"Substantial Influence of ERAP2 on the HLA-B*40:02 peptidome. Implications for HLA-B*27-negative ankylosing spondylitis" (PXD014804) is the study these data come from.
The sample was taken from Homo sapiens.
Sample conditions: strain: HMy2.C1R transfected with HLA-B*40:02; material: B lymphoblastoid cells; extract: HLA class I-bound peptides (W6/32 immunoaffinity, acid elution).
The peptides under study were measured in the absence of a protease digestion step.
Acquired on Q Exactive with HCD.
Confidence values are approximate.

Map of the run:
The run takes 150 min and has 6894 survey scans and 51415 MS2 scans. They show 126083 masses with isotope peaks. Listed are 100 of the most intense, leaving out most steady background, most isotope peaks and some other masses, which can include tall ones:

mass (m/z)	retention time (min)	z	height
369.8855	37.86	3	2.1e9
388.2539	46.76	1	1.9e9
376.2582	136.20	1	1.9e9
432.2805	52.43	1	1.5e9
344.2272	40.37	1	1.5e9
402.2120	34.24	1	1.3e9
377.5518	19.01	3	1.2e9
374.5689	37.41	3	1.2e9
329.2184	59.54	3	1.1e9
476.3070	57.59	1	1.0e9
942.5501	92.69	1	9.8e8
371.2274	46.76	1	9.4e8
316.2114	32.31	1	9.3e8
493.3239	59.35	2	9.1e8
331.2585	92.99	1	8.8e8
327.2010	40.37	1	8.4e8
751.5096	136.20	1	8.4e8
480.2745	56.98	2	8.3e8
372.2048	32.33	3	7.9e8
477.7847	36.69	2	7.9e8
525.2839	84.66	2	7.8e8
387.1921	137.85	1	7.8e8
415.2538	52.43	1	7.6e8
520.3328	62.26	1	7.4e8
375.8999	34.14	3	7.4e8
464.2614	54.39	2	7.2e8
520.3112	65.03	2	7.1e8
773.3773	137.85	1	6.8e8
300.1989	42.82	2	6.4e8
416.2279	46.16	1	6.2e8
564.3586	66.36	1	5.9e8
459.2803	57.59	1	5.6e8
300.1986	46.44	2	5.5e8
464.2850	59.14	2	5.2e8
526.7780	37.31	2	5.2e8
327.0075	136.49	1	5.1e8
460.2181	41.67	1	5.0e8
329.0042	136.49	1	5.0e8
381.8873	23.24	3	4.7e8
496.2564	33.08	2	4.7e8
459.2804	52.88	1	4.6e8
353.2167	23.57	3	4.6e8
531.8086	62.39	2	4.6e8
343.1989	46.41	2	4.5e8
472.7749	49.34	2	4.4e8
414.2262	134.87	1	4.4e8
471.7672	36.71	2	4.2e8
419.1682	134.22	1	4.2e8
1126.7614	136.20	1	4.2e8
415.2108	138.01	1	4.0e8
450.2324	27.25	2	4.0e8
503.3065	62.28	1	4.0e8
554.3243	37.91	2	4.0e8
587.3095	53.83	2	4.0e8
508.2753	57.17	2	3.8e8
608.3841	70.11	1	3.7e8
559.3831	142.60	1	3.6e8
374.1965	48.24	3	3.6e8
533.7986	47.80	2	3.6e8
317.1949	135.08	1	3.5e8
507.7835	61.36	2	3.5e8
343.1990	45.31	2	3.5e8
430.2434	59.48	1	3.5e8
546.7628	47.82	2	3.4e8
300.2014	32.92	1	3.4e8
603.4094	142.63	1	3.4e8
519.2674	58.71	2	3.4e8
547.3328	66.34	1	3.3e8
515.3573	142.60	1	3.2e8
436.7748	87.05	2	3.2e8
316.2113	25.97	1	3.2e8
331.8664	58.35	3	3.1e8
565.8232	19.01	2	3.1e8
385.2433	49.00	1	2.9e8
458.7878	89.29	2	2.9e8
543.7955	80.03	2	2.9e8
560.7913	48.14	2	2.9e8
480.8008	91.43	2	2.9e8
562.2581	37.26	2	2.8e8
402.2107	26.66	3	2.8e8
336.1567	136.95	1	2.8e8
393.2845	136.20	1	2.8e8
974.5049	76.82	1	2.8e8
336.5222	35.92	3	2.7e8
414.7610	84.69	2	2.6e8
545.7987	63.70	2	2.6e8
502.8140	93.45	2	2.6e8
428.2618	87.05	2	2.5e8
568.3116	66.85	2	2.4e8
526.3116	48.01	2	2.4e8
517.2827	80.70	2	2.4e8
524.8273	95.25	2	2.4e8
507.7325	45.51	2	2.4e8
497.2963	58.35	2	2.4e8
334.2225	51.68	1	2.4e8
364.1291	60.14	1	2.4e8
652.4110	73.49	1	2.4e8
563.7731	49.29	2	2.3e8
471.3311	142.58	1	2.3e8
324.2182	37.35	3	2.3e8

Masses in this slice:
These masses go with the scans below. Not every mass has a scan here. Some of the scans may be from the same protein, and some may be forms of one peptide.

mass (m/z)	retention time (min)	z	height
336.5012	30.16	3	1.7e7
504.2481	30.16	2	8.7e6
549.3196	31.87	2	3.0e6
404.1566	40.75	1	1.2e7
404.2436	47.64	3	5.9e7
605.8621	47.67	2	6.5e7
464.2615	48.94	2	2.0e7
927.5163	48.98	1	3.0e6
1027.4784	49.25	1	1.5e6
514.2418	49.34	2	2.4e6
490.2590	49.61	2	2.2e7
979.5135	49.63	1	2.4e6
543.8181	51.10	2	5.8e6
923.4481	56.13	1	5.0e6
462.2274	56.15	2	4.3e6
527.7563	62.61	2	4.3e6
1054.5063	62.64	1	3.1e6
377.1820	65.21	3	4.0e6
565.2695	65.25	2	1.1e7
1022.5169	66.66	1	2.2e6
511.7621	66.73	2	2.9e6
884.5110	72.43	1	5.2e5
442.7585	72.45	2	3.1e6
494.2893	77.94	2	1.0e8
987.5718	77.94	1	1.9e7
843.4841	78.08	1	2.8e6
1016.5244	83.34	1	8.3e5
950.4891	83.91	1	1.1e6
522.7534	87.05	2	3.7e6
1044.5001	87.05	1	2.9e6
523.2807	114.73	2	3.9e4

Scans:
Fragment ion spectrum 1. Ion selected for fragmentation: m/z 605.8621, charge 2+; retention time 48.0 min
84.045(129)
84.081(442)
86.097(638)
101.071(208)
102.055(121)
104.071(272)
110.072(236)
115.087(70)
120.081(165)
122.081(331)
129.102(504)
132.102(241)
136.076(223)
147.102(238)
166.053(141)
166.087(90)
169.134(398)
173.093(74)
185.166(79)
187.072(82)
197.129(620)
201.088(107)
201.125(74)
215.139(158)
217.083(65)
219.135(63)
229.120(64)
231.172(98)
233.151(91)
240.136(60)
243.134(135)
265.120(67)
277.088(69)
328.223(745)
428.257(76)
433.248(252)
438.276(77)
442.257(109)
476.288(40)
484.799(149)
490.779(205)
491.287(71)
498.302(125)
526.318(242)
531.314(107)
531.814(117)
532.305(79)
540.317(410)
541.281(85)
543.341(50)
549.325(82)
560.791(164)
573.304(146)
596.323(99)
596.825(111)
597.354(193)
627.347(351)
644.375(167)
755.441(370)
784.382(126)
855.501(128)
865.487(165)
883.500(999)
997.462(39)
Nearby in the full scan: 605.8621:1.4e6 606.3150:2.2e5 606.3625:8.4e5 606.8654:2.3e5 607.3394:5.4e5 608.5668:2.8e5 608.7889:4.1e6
Matched peaks: 132.10 y1, 231.17 y2, 328.22 y3, 498.30 b4, 627.35 b5, 755.44 b6, 883.50 b7, 442.26 b7²⁺, 490.78 b8²⁺, 540.32 b9²⁺, 865.49 b7-H2O, 433.25 b7-H2O²⁺, 531.31 b9-H2O²⁺, 855.50 a7, 597.35 precursor-NH3²⁺, 169.13 internal PV-CO, 197.13 internal PV, 201.13 internal EV-CO, 215.14 internal LE-CO, 229.12 internal EV, 243.13 internal LE, 84.05 Imm-E-H2O, 84.08 Imm-K-NH3, 86.10 Imm-L/I, 101.07 Imm-Q, 102.06 Imm-E, 531.81 b9-H2O²⁺ M+1
Interpretation: REVLEKQPVL [99%]

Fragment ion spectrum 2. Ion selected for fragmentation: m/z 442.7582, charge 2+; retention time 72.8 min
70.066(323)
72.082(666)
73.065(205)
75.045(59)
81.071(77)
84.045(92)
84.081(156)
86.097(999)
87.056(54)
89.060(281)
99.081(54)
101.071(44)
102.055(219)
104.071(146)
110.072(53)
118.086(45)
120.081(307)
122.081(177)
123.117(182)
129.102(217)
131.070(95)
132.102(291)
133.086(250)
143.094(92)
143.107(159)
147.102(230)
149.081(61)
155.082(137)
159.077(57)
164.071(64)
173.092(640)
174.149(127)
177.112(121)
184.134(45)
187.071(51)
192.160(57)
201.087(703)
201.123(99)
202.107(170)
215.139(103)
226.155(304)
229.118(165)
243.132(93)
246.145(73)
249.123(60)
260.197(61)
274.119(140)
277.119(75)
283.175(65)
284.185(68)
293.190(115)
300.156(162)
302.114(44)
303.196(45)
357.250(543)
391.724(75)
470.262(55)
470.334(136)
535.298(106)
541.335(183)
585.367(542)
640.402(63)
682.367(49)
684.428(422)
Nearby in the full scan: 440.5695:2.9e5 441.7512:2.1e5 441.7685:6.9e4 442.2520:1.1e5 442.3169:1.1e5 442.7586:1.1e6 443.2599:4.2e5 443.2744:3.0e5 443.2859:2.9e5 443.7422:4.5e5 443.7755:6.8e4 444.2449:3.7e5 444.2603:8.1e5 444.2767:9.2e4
Matched peaks: 132.10 y1, 260.20 y2, 357.25 y3, 470.33 y4, 684.43 y6, 201.09 b2, 300.16 b3, 173.09 a2, 201.12 internal EV-CO, 226.16 internal PK, 229.12 internal EV, 70.07 Imm-P, 72.08 Imm-V, 84.05 Imm-E-H2O, 84.08 Imm-K-NH3, 86.10 Imm-L/I, 102.06 Imm-E
Interpretation: AEVDLPKL [99%]

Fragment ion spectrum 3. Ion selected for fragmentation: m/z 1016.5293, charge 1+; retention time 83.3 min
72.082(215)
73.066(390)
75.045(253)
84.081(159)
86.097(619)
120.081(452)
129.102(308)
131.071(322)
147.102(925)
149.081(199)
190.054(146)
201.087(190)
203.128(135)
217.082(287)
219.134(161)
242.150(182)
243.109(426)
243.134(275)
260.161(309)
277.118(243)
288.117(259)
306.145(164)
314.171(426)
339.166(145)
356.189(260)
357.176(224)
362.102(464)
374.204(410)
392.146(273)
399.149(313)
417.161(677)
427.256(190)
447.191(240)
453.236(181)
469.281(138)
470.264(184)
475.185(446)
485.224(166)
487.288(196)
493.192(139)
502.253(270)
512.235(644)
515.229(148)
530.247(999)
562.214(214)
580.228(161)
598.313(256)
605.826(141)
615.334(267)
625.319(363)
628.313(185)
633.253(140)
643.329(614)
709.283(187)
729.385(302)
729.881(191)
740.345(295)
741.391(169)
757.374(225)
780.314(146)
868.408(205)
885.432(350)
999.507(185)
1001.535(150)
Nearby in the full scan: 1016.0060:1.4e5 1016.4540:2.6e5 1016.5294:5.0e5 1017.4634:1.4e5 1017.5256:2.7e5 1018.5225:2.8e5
Matched peaks: 260.16 y2, 374.20 y3, 487.29 y4, 217.08 b2, 288.12 b3, 417.16 b4, 530.25 b5, 643.33 b6, 757.37 b7, 885.43 b8, 242.15 y2-H2O, 469.28 y4-H2O, 470.26 y4-NH3, 399.15 b4-H2O, 512.24 b5-H2O, 625.32 b6-H2O, 740.35 b7-NH3, 868.41 b8-NH3, 502.25 a5, 615.33 a6, 999.51 precursor-NH3, 314.17 internal AEL, 427.26 internal AELL, 86.10 Imm-L/I
Interpretation: SEAELLNQL [99%]

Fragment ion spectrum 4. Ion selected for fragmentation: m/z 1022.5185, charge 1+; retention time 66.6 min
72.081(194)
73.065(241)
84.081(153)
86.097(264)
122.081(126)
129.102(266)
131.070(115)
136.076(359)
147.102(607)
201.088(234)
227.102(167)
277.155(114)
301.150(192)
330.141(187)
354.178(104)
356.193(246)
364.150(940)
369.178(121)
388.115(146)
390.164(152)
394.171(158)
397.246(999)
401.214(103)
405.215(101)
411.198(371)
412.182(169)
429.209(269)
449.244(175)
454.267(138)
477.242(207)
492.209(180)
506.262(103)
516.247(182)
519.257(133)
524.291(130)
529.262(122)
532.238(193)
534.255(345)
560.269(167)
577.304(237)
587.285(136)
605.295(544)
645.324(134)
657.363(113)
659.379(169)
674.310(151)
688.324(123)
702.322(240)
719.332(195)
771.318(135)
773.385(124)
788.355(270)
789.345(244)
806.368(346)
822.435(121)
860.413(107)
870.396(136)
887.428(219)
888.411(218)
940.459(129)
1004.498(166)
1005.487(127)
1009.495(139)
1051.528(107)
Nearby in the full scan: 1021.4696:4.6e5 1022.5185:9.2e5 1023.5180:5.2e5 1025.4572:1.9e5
Matched peaks: 659.38 y7, 822.44 y8, 201.09 b2, 364.15 b3, 477.24 b4, 534.26 b5, 605.30 b6, 719.33 b7, 806.37 b8, 529.26 y6-NH3, 516.25 b5-H2O, 587.29 b6-H2O, 702.32 b7-NH3, 788.36 b8-H2O, 789.35 b8-NH3, 887.43 b9-H2O, 888.41 b9-NH3, 506.26 a5, 1004.50 precursor-H2O, 1005.49 precursor-NH3, 277.16 internal YL, 301.15 internal NSV, 330.14 internal GANS, 356.19 internal LGAN, 405.22 internal YLGA, 72.08 Imm-V, 86.10 Imm-L/I, 136.08 Imm-Y
Interpretation: AEYLGANSVV [99%]

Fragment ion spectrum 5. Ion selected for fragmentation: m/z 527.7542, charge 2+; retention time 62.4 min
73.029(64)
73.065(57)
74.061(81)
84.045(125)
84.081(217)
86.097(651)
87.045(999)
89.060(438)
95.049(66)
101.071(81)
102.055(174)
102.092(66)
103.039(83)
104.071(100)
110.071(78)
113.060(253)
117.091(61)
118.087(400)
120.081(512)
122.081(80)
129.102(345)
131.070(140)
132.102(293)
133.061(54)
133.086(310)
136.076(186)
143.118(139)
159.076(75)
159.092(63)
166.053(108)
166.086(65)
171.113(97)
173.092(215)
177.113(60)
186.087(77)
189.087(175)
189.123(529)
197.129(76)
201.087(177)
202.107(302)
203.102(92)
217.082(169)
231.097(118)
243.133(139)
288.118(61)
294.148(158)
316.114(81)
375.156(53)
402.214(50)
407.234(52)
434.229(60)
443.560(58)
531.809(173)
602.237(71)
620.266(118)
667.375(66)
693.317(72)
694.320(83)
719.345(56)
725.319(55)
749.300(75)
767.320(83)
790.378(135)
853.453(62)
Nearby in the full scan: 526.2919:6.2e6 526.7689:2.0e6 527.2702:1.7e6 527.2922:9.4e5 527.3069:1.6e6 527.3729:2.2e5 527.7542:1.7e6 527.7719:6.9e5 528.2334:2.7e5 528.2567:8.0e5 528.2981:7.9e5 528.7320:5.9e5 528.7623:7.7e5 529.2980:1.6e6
Matched peaks: 118.09 y1, 189.12 y2, 231.10 b2, 767.32 b7, 171.11 y2-H2O, 602.24 b6-H2O, 749.30 b7-H2O, 74.06 a1, 203.10 a2, 84.05 Imm-E-H2O, 101.07 Imm-Q, 102.06 Imm-E, 120.08 Imm-F
Interpretation: TESSQSFVAV [90%]

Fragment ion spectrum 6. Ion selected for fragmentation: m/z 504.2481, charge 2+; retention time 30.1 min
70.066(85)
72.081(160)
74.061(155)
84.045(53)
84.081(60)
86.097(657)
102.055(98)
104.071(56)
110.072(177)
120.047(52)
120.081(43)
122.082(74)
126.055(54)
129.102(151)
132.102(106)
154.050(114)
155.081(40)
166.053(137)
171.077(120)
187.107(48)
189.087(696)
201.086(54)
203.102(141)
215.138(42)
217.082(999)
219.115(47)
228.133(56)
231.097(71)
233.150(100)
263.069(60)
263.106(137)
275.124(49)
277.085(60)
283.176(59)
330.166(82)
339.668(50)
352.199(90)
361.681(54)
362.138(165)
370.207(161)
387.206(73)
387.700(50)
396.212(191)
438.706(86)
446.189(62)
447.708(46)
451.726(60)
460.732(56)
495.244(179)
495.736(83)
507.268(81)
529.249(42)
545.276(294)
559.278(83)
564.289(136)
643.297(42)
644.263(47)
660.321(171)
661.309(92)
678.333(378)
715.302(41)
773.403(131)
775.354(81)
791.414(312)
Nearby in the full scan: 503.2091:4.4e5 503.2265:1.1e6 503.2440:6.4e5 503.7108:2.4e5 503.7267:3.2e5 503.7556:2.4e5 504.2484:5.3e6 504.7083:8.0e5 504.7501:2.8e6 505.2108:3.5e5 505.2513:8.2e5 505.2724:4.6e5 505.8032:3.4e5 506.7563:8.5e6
Matched peaks: 132.10 y1, 233.15 y2, 370.21 y3, 507.27 y4, 564.29 y5, 678.33 y6, 339.67 y6²⁺, 791.41 y7, 396.21 y7²⁺, 460.73 y8²⁺, 217.08 b2, 330.17 b3, 775.35 b7, 438.71 b8²⁺, 215.14 y2-H2O, 352.20 y3-H2O, 660.32 y6-H2O, 661.31 y6-NH3, 773.40 y7-H2O, 387.21 y7-H2O²⁺, 387.70 y7-NH3²⁺, 451.73 y8-H2O²⁺, 189.09 a2, 495.24 precursor-H2O²⁺, 495.74 precursor-NH3²⁺, 228.13 internal LN, 275.12 internal HH, 446.19 internal NGHH, 74.06 Imm-T, 84.05 Imm-E-H2O, 86.10 Imm-L/I, 102.06 Imm-E, 110.07 Imm-H
Interpretation: SELNGHHTL [99%]

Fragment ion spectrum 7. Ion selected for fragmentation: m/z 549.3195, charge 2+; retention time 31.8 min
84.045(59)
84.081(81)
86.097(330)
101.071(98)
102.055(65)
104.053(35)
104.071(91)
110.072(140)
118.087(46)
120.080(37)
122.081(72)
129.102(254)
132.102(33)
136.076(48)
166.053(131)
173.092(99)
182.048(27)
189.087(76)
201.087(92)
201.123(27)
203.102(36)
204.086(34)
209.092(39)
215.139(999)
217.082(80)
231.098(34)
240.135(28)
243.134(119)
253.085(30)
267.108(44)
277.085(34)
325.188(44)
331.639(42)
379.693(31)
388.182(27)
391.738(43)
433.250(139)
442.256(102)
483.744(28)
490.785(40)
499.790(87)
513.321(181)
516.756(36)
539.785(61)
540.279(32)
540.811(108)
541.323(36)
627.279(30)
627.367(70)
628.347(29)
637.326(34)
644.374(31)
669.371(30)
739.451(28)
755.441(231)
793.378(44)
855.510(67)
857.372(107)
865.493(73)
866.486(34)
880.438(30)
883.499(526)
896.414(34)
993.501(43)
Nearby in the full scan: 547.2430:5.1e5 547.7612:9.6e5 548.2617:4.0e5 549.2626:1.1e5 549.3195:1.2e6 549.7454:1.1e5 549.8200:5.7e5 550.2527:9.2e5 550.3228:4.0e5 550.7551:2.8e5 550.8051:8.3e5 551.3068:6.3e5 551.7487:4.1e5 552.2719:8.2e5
Matched peaks: 118.09 y1, 215.14 y2, 755.44 b6, 883.50 b7, 442.26 b7²⁺, 490.79 b8²⁺, 325.19 y3-H2O, 865.49 b7-H2O, 433.25 b7-H2O²⁺, 855.51 a7, 540.81 precursor-NH3²⁺, 243.13 internal LE, 84.05 Imm-E-H2O, 84.08 Imm-K-NH3, 86.10 Imm-L/I, 101.07 Imm-Q, 102.06 Imm-E
Interpretation: REVLEKQPV [45%]

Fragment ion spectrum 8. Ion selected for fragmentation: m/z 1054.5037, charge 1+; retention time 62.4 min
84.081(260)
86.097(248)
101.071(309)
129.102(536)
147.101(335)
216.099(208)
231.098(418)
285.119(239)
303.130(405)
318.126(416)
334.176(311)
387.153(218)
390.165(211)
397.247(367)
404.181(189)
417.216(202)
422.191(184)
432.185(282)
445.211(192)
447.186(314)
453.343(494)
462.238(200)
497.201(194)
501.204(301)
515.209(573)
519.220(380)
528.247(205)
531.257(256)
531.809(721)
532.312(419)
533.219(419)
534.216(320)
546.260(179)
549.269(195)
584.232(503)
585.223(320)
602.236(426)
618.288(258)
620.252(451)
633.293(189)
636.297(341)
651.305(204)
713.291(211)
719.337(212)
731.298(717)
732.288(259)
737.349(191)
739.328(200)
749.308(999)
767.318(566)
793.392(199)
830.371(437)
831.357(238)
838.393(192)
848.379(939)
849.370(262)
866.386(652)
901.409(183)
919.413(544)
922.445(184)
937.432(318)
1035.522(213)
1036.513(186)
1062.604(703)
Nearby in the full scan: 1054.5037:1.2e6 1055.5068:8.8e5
Matched peaks: 231.10 b2, 318.13 b3, 533.22 b5, 620.25 b6, 767.32 b7, 866.39 b8, 937.43 b9, 515.21 b5-H2O, 602.24 b6-H2O, 749.31 b7-H2O, 848.38 b8-H2O, 849.37 b8-NH3, 919.41 b9-H2O, 739.33 a7, 838.39 a8, 285.12 internal SSQ-H2O, 303.13 internal SSQ, 334.18 internal SFV, 101.07 Imm-Q
Interpretation: TESSQSFVAV [99%]

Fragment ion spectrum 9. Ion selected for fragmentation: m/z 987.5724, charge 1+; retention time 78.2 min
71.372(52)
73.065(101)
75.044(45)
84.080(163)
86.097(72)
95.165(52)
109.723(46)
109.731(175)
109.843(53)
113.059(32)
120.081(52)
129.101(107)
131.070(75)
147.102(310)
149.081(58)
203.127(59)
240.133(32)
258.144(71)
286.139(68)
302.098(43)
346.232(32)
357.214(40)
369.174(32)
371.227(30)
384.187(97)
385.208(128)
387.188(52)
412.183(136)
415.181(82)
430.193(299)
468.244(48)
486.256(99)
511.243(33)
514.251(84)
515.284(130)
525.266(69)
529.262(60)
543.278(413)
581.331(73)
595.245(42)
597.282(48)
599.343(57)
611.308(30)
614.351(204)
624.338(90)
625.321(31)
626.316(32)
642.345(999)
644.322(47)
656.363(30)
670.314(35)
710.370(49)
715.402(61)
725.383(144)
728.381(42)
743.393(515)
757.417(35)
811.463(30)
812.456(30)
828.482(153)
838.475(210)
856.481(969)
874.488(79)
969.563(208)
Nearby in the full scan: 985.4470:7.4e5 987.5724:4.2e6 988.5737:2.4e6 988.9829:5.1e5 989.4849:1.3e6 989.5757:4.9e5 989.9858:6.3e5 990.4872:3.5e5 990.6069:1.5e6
Matched peaks: 346.23 y3, 258.14 b2, 430.19 b4, 543.28 b5, 642.35 b6, 743.39 b7, 856.48 b8, 412.18 b4-H2O, 525.27 b5-H2O, 624.34 b6-H2O, 625.32 b6-NH3, 725.38 b7-H2O, 515.28 a5, 614.35 a6, 715.40 a7, 828.48 a8, 969.56 precursor-H2O, 286.14 internal GDI, 302.10 internal EGD, 385.21 internal GDIV, 415.18 internal EGDI, 84.08 Imm-K-NH3, 86.10 Imm-L/I
Interpretation: KEGDIVTLI [99%]

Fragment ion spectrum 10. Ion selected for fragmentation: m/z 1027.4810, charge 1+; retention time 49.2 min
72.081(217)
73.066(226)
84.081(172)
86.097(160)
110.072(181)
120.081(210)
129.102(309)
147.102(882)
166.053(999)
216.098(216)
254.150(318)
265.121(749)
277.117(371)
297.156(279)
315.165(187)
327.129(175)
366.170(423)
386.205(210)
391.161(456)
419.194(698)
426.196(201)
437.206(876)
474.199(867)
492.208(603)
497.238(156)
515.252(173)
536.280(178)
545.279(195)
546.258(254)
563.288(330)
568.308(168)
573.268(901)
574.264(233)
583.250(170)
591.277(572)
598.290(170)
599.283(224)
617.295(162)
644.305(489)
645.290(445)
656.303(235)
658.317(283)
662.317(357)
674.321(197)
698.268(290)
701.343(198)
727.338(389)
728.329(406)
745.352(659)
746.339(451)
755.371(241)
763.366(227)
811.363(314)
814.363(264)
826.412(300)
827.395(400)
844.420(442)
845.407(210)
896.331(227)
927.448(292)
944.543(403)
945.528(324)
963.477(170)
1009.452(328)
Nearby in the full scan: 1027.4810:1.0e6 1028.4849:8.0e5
Matched peaks: 166.05 y1, 265.12 y2, 366.17 y3, 437.21 y4, 536.28 y5, 277.12 b2, 391.16 b3, 492.21 b4, 591.28 b5, 662.32 b6, 763.37 b7, 419.19 y4-H2O, 474.20 b4-H2O, 573.27 b5-H2O, 644.31 b6-H2O, 645.29 b6-NH3, 745.35 b7-H2O, 746.34 b7-NH3, 844.42 b8-H2O, 845.41 b8-NH3, 963.48 precursor-CH4SO, 216.10 internal NT, 297.16 internal NTV-H2O, 315.17 internal NTV, 386.21 internal NTVA, 72.08 Imm-V, 120.08 Imm-F
Interpretation: FENTVATVM[Oxidation] [99%]

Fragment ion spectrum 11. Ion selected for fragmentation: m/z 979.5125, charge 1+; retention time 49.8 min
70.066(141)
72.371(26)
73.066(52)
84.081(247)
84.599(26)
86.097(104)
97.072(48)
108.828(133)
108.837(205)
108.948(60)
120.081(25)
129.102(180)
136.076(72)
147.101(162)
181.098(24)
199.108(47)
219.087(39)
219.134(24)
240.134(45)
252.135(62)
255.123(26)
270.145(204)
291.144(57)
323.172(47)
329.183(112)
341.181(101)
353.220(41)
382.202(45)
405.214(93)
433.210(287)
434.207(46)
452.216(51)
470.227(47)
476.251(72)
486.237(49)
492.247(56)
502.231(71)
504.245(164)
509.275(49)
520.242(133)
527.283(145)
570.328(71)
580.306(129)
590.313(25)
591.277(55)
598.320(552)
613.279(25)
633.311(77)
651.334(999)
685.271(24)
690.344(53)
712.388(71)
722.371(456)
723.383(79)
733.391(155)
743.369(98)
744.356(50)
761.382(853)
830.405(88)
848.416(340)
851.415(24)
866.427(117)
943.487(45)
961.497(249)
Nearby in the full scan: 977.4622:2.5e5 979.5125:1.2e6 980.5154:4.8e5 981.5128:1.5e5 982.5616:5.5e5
Matched peaks: 219.13 y2, 382.20 y3, 651.33 y6, 722.37 y7, 851.42 y8, 329.18 b3, 527.28 b5, 598.32 b6, 761.38 b7, 848.42 b8, 509.28 b5-H2O, 580.31 b6-H2O, 743.37 b7-H2O, 744.36 b7-NH3, 830.41 b8-H2O, 570.33 a6, 733.39 a7, 961.50 precursor-H2O, 181.10 internal PT-H2O, 199.11 internal PT, 252.14 internal APT-H2O, 270.15 internal APT, 341.18 internal APTA, 433.21 internal PTAY, 520.24 internal PTAYS, 70.07 Imm-P, 84.08 Imm-K-NH3, 86.10 Imm-L/I, 136.08 Imm-Y
Interpretation: KEAPTAYSL [99%]

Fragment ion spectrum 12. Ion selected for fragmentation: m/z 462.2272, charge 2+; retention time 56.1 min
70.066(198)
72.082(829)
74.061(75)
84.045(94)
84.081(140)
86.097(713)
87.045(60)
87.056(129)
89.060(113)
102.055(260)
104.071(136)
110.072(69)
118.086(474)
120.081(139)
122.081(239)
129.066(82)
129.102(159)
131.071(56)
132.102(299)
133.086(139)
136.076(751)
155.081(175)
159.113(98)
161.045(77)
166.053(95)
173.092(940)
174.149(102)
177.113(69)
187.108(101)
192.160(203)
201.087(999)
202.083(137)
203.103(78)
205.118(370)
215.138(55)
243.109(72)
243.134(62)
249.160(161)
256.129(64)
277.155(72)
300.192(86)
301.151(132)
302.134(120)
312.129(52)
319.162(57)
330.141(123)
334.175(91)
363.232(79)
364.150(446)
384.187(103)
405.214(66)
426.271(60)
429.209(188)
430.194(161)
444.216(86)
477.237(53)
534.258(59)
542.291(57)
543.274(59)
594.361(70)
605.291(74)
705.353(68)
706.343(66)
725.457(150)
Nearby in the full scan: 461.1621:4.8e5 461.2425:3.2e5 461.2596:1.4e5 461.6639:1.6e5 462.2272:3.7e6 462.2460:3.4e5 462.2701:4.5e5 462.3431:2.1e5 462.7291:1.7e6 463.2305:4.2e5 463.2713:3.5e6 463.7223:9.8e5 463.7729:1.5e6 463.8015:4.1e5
Against scan 4, this peptide measures about 99.07 Da lighter. Shared peaks include scan 4's b2, b3, b4, b5 and b6.
Matched peaks: 118.09 y1, 205.12 y2, 319.16 y3, 201.09 b2, 364.15 b3, 477.24 b4, 534.26 b5, 605.29 b6, 187.11 y2-H2O, 301.15 y3-H2O, 302.13 y3-NH3, 429.21 y5-H2O, 430.19 y5-NH3, 542.29 y6-H2O, 543.27 y6-NH3, 705.35 y7-H2O, 706.34 y7-NH3, 173.09 a2, 129.07 internal GA, 202.08 internal NS, 243.11 internal GAN, 249.16 internal YL-CO, 277.16 internal YL, 330.14 internal GANS, 334.18 internal YLG, 405.21 internal YLGA, 72.08 Imm-V, 84.05 Imm-E-H2O, 86.10 Imm-L/I, 87.06 Imm-N, 102.06 Imm-E, 136.08 Imm-Y
Interpretation: AEYLGANSV [99%]

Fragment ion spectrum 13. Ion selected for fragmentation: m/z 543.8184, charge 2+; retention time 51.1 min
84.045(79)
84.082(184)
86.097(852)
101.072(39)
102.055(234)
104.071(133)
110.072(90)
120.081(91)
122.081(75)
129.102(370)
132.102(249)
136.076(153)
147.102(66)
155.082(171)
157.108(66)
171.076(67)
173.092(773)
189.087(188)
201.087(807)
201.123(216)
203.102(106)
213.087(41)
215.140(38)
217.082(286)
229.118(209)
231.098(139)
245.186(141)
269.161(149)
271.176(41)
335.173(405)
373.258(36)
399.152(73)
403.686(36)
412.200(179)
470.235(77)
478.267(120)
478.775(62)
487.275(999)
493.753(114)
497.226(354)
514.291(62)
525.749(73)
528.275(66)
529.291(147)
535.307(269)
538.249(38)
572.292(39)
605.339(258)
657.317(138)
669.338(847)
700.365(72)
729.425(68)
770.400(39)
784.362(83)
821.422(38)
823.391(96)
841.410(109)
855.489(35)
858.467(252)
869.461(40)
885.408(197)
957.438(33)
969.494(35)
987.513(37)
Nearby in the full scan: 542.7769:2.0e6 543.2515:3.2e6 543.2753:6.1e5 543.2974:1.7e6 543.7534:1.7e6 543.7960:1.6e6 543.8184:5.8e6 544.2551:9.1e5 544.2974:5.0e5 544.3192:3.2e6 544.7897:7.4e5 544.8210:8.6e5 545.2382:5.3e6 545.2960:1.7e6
Matched peaks: no ion series assigned
Interpretation: no confident match
Several fragments fit a peptide of similar m/z: VEEENIRVV, charge 2, m/z 543.79; its peaks: 229.12 b2, 373.26 y3, 729.43 y6, 858.47 y7, 969.49 b8, 987.51 y8

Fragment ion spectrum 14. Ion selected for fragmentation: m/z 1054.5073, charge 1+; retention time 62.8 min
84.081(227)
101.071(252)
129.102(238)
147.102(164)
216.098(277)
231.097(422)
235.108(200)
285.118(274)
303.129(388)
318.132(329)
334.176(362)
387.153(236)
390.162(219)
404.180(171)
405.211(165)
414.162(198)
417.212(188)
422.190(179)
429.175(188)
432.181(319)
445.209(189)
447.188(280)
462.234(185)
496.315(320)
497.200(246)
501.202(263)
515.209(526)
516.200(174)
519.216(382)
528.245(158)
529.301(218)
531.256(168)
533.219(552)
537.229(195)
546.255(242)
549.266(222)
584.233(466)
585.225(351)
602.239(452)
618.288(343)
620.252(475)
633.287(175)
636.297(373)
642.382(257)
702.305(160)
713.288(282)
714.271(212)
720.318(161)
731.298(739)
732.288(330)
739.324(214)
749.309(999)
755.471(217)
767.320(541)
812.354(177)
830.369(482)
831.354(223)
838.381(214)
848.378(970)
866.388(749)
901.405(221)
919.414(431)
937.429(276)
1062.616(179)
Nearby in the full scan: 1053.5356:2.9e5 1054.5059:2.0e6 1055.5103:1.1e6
The same precursor as scan 8 and at about the same time. Recurring here: that scan's b2, b3, b5, b6, b7, b8 and b9.
Matched peaks: 231.10 b2, 318.13 b3, 533.22 b5, 620.25 b6, 767.32 b7, 866.39 b8, 937.43 b9, 515.21 b5-H2O, 602.24 b6-H2O, 749.31 b7-H2O, 848.38 b8-H2O, 919.41 b9-H2O, 739.32 a7, 285.12 internal SSQ-H2O, 303.13 internal SSQ, 334.18 internal SFV, 390.16 internal SSQS, 405.21 internal SFVA, 462.23 internal QSFV, 101.07 Imm-Q
Interpretation: TESSQSFVAV [99%]

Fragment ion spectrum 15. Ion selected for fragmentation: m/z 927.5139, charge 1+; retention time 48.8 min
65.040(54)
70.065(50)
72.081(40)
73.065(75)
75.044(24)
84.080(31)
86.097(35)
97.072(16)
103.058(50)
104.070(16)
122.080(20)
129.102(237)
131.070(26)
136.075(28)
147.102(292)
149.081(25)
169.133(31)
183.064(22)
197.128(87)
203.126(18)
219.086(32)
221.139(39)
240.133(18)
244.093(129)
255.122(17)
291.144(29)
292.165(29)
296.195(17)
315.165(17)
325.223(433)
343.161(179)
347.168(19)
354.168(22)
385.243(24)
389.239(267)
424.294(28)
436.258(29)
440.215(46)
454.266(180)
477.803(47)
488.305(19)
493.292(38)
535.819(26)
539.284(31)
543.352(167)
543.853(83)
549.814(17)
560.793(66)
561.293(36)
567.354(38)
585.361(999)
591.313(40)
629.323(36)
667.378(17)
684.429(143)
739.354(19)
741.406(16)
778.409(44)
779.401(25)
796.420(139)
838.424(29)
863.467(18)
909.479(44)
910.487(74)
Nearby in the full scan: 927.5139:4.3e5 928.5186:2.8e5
Matched peaks: 389.24 y3, 488.31 y4, 585.36 y5, 684.43 y6, 244.09 b2, 343.16 b3, 440.22 b4, 539.28 b5, 667.38 b6, 796.42 b7, 567.35 y5-H2O, 778.41 b7-H2O, 779.40 b7-NH3, 315.17 a3, 910.49 precursor-NH3, 169.13 internal VP-CO, 197.13 internal VP, 296.20 internal VPV, 325.22 internal PVK, 424.29 internal VPVK, 454.27 internal PVKE, 70.07 Imm-P, 72.08 Imm-V, 84.08 Imm-K-NH3, 86.10 Imm-L/I
Interpretation: NEVPVKEL [99%]

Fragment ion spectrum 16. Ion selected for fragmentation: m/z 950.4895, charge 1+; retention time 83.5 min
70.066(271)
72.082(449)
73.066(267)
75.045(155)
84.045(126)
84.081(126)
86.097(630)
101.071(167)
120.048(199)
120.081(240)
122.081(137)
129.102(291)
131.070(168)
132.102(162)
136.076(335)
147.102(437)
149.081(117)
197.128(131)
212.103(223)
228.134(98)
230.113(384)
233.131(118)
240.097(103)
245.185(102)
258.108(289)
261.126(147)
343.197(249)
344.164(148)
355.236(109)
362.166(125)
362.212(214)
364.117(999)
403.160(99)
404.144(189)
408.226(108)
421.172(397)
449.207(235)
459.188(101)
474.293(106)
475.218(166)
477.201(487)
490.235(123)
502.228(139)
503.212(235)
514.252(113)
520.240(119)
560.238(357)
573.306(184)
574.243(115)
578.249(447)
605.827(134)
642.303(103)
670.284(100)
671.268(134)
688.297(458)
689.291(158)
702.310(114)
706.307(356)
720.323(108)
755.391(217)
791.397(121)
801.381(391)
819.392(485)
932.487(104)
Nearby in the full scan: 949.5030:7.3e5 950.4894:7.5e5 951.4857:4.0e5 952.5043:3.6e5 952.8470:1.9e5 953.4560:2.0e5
Matched peaks: 132.10 y1, 245.19 y2, 474.29 y4, 364.12 b3, 477.20 b4, 578.25 b5, 706.31 b6, 819.39 b7, 355.24 y3-H2O, 459.19 b4-H2O, 514.25 b5-CH4SO, 560.24 b5-H2O, 688.30 b6-H2O, 755.39 b7-CH4SO, 801.38 b7-H2O, 449.21 a4, 791.40 a7, 343.20 internal ITQ, 490.24 internal M[Oxidation]ITQ, 84.05 Imm-E-H2O, 86.10 Imm-L/I, 101.07 Imm-Q
Interpretation: SEM[Oxidation]ITQLL [99%]

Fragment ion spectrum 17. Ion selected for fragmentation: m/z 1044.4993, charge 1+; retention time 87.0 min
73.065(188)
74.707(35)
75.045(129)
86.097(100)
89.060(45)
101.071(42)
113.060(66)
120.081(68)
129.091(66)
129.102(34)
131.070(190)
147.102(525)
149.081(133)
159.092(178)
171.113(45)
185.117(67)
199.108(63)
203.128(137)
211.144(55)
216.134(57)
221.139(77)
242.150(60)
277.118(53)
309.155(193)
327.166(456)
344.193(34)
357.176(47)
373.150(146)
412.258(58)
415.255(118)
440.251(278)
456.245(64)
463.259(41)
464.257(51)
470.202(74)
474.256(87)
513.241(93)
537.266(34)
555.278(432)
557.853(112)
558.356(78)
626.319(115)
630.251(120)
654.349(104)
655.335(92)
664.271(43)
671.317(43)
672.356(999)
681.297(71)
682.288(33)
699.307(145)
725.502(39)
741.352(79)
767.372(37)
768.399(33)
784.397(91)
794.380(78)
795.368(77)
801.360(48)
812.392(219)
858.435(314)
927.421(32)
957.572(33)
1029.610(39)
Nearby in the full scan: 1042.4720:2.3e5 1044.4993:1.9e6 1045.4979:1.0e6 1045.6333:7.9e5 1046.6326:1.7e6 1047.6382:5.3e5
Matched peaks: 474.26 y4, 672.36 y6, 858.44 y7, 373.15 b3, 470.20 b4, 699.31 b6, 812.39 b7, 927.42 b8, 456.25 y4-H2O, 654.35 y6-H2O, 655.34 y6-NH3, 681.30 b6-H2O, 682.29 b6-NH3, 794.38 b7-H2O, 795.37 b7-NH3, 671.32 a6, 784.40 a7, 309.16 internal PTQ-H2O, 327.17 internal PTQ, 357.18 internal QLD, 440.25 internal PTQL, 555.28 internal PTQLD, 86.10 Imm-L/I, 101.07 Imm-Q, 159.09 Imm-W
Interpretation: GEWPTQLDV [99%]

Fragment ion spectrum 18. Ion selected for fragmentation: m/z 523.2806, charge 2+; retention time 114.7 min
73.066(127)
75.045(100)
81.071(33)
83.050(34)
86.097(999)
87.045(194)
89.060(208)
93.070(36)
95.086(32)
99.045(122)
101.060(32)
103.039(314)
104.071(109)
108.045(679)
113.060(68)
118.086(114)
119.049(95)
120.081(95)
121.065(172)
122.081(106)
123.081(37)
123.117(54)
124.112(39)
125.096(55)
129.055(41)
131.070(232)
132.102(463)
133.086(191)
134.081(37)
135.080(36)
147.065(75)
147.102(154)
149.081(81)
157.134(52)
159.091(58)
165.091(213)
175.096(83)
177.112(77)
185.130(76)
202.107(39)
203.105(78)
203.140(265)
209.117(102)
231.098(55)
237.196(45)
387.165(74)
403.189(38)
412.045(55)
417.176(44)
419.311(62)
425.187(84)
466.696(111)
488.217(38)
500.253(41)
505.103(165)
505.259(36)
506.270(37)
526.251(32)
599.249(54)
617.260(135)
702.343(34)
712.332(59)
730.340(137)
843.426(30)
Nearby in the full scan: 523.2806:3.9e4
Matched peaks: 132.10 y1, 203.14 y2, 231.10 b2, 417.18 b3, 488.22 b4, 617.26 b5, 730.34 b6, 843.43 b7, 185.13 y2-H2O, 599.25 b5-H2O, 712.33 b6-H2O, 203.11 a2, 702.34 a6, 387.17 internal EWA, 500.25 internal WAEI, 86.10 Imm-L/I, 159.09 Imm-W
Interpretation: TEWAEILAL [99%]

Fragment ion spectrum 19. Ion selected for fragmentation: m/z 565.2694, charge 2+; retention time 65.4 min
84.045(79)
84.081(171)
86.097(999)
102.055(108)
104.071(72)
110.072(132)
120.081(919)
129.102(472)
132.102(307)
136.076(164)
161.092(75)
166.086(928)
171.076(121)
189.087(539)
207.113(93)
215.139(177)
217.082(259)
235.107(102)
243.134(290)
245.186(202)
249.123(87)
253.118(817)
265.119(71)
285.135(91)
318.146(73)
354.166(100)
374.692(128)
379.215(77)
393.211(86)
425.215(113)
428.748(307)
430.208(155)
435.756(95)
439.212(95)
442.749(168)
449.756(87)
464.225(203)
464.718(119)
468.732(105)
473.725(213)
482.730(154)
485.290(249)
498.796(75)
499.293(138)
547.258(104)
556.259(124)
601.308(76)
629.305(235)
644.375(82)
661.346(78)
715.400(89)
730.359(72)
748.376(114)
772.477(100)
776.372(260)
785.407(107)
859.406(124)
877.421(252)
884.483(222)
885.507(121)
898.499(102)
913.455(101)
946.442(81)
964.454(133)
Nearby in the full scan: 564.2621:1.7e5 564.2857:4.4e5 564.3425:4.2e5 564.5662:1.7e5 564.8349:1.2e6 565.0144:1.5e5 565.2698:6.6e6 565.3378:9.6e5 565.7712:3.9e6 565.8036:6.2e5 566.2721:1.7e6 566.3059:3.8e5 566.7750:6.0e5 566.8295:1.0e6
Matched peaks: 166.09 y1, 253.12 y2, 354.17 y3, 913.46 y7, 217.08 b2, 629.31 b5, 776.37 b6, 877.42 b7, 439.21 b7²⁺, 964.45 b8, 482.73 b8²⁺, 235.11 y2-H2O, 464.23 b4-H2O, 859.41 b7-H2O, 430.21 b7-H2O²⁺, 946.44 b8-H2O, 473.73 b8-H2O²⁺, 189.09 a2, 601.31 a5, 748.38 a6, 556.26 precursor-H2O²⁺, 249.12 internal FT, 285.14 internal HF, 84.05 Imm-E-H2O, 84.08 Imm-K-NH3, 102.06 Imm-E, 110.07 Imm-H, 120.08 Imm-F
Interpretation: SEKHFFTSF [99%]

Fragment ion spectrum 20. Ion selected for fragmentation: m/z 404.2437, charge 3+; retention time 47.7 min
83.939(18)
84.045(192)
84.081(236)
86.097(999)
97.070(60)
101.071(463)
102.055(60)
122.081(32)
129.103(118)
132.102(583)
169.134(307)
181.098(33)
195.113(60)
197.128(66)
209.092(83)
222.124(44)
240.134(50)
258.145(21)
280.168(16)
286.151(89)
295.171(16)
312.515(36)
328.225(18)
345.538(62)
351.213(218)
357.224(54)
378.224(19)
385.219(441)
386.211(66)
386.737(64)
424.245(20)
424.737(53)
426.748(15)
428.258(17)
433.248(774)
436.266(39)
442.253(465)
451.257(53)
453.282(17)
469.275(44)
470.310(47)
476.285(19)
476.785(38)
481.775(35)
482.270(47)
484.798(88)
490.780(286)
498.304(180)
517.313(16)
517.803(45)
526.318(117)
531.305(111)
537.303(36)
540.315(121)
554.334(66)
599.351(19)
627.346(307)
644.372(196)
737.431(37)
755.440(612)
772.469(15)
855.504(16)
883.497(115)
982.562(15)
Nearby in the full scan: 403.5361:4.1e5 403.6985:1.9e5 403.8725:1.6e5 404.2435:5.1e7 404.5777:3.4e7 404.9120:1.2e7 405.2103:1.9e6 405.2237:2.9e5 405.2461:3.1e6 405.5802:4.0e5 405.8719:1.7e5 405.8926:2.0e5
Same neutral mass as scan 1, in a different charge state and at about the same time. Shared peaks include that scan's b5, b6, b7, b7²⁺, b8²⁺, b9²⁺, y1 and y3.
Matched peaks: 132.10 y1, 328.23 y3, 286.15 b2, 385.22 b3, 498.30 b4, 627.35 b5, 755.44 b6, 378.22 b6²⁺, 883.50 b7, 442.25 b7²⁺, 490.78 b8²⁺, 540.32 b9²⁺, 737.43 b6-H2O, 433.25 b7-H2O²⁺, 481.78 b8-H2O²⁺, 482.27 b8-NH3²⁺, 531.31 b9-H2O²⁺, 357.22 a3, 470.31 a4, 599.35 a5, 855.50 a7, 169.13 internal PV-CO, 197.13 internal PV, 240.13 internal EK-H2O, 258.15 internal EK, 453.28 internal KQPV, 84.05 Imm-E-H2O, 84.08 Imm-K-NH3, 86.10 Imm-L/I, 101.07 Imm-Q, 102.06 Imm-E
Interpretation: REVLEKQPVL [99%]

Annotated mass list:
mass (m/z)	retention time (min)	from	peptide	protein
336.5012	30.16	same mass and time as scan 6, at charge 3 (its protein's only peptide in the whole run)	SELNGHHTL	UBAP1 (rests on one peptide)
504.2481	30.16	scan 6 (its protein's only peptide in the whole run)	SELNGHHTL	UBAP1 (rests on one peptide)
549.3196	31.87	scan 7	REVLEKQPV (only a guess)	PSMB4, if the peptide is right
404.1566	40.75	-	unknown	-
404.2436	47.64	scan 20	REVLEKQPVL	PSMB4
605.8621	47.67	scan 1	REVLEKQPVL	PSMB4
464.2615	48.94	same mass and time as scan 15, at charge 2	NEVPVKEL	LRRC59
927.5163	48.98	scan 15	NEVPVKEL	LRRC59
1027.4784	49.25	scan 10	FENTVATVM[Oxidation]	AARS1
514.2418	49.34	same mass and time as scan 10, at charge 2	FENTVATVM[Oxidation]	AARS1
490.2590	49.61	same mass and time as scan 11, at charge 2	KEAPTAYSL	PPAT
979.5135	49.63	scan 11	KEAPTAYSL	PPAT
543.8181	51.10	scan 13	unknown	-
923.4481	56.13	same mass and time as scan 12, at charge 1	AEYLGANSV	PPAT
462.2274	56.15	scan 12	AEYLGANSV	PPAT
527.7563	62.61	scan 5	TESSQSFVAV	PJA2
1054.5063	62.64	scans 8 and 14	TESSQSFVAV	PJA2
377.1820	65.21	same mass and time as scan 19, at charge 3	SEKHFFTSF	GRAMD1A (or a close relative)
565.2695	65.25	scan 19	SEKHFFTSF	GRAMD1A (or a close relative)
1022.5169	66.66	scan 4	AEYLGANSVV	PPAT
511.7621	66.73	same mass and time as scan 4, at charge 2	AEYLGANSVV	PPAT
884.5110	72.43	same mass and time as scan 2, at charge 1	AEVDLPKL	PIH1D1
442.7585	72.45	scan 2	AEVDLPKL	PIH1D1
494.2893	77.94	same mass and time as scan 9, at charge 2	KEGDIVTLI	SH3KBP1
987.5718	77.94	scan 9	KEGDIVTLI	SH3KBP1
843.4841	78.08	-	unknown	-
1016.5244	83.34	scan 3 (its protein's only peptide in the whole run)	SEAELLNQL	ZNF646 (rests on one peptide)
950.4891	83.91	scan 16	SEM[Oxidation]ITQLL	PPAT
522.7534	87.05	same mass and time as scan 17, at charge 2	GEWPTQLDV	PPAT
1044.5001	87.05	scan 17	GEWPTQLDV	PPAT
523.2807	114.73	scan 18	TEWAEILAL	GRAMD1A

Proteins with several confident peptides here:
- Scans 4, 11, 12, 16 and 17: 5 peptides of Amidophosphoribosyltransferase (PPAT, Q06203). These scans cover residues 21-29, 148-155, 178-186 and 449-458 of its 517 residues.
- Scans 18 and 19: 2 peptides of Protein Aster-A (GRAMD1A, Q96CP6). These scans cover residues 173-181 and 661-669 of its 724 residues. 1 of the peptides could also come from a close relative.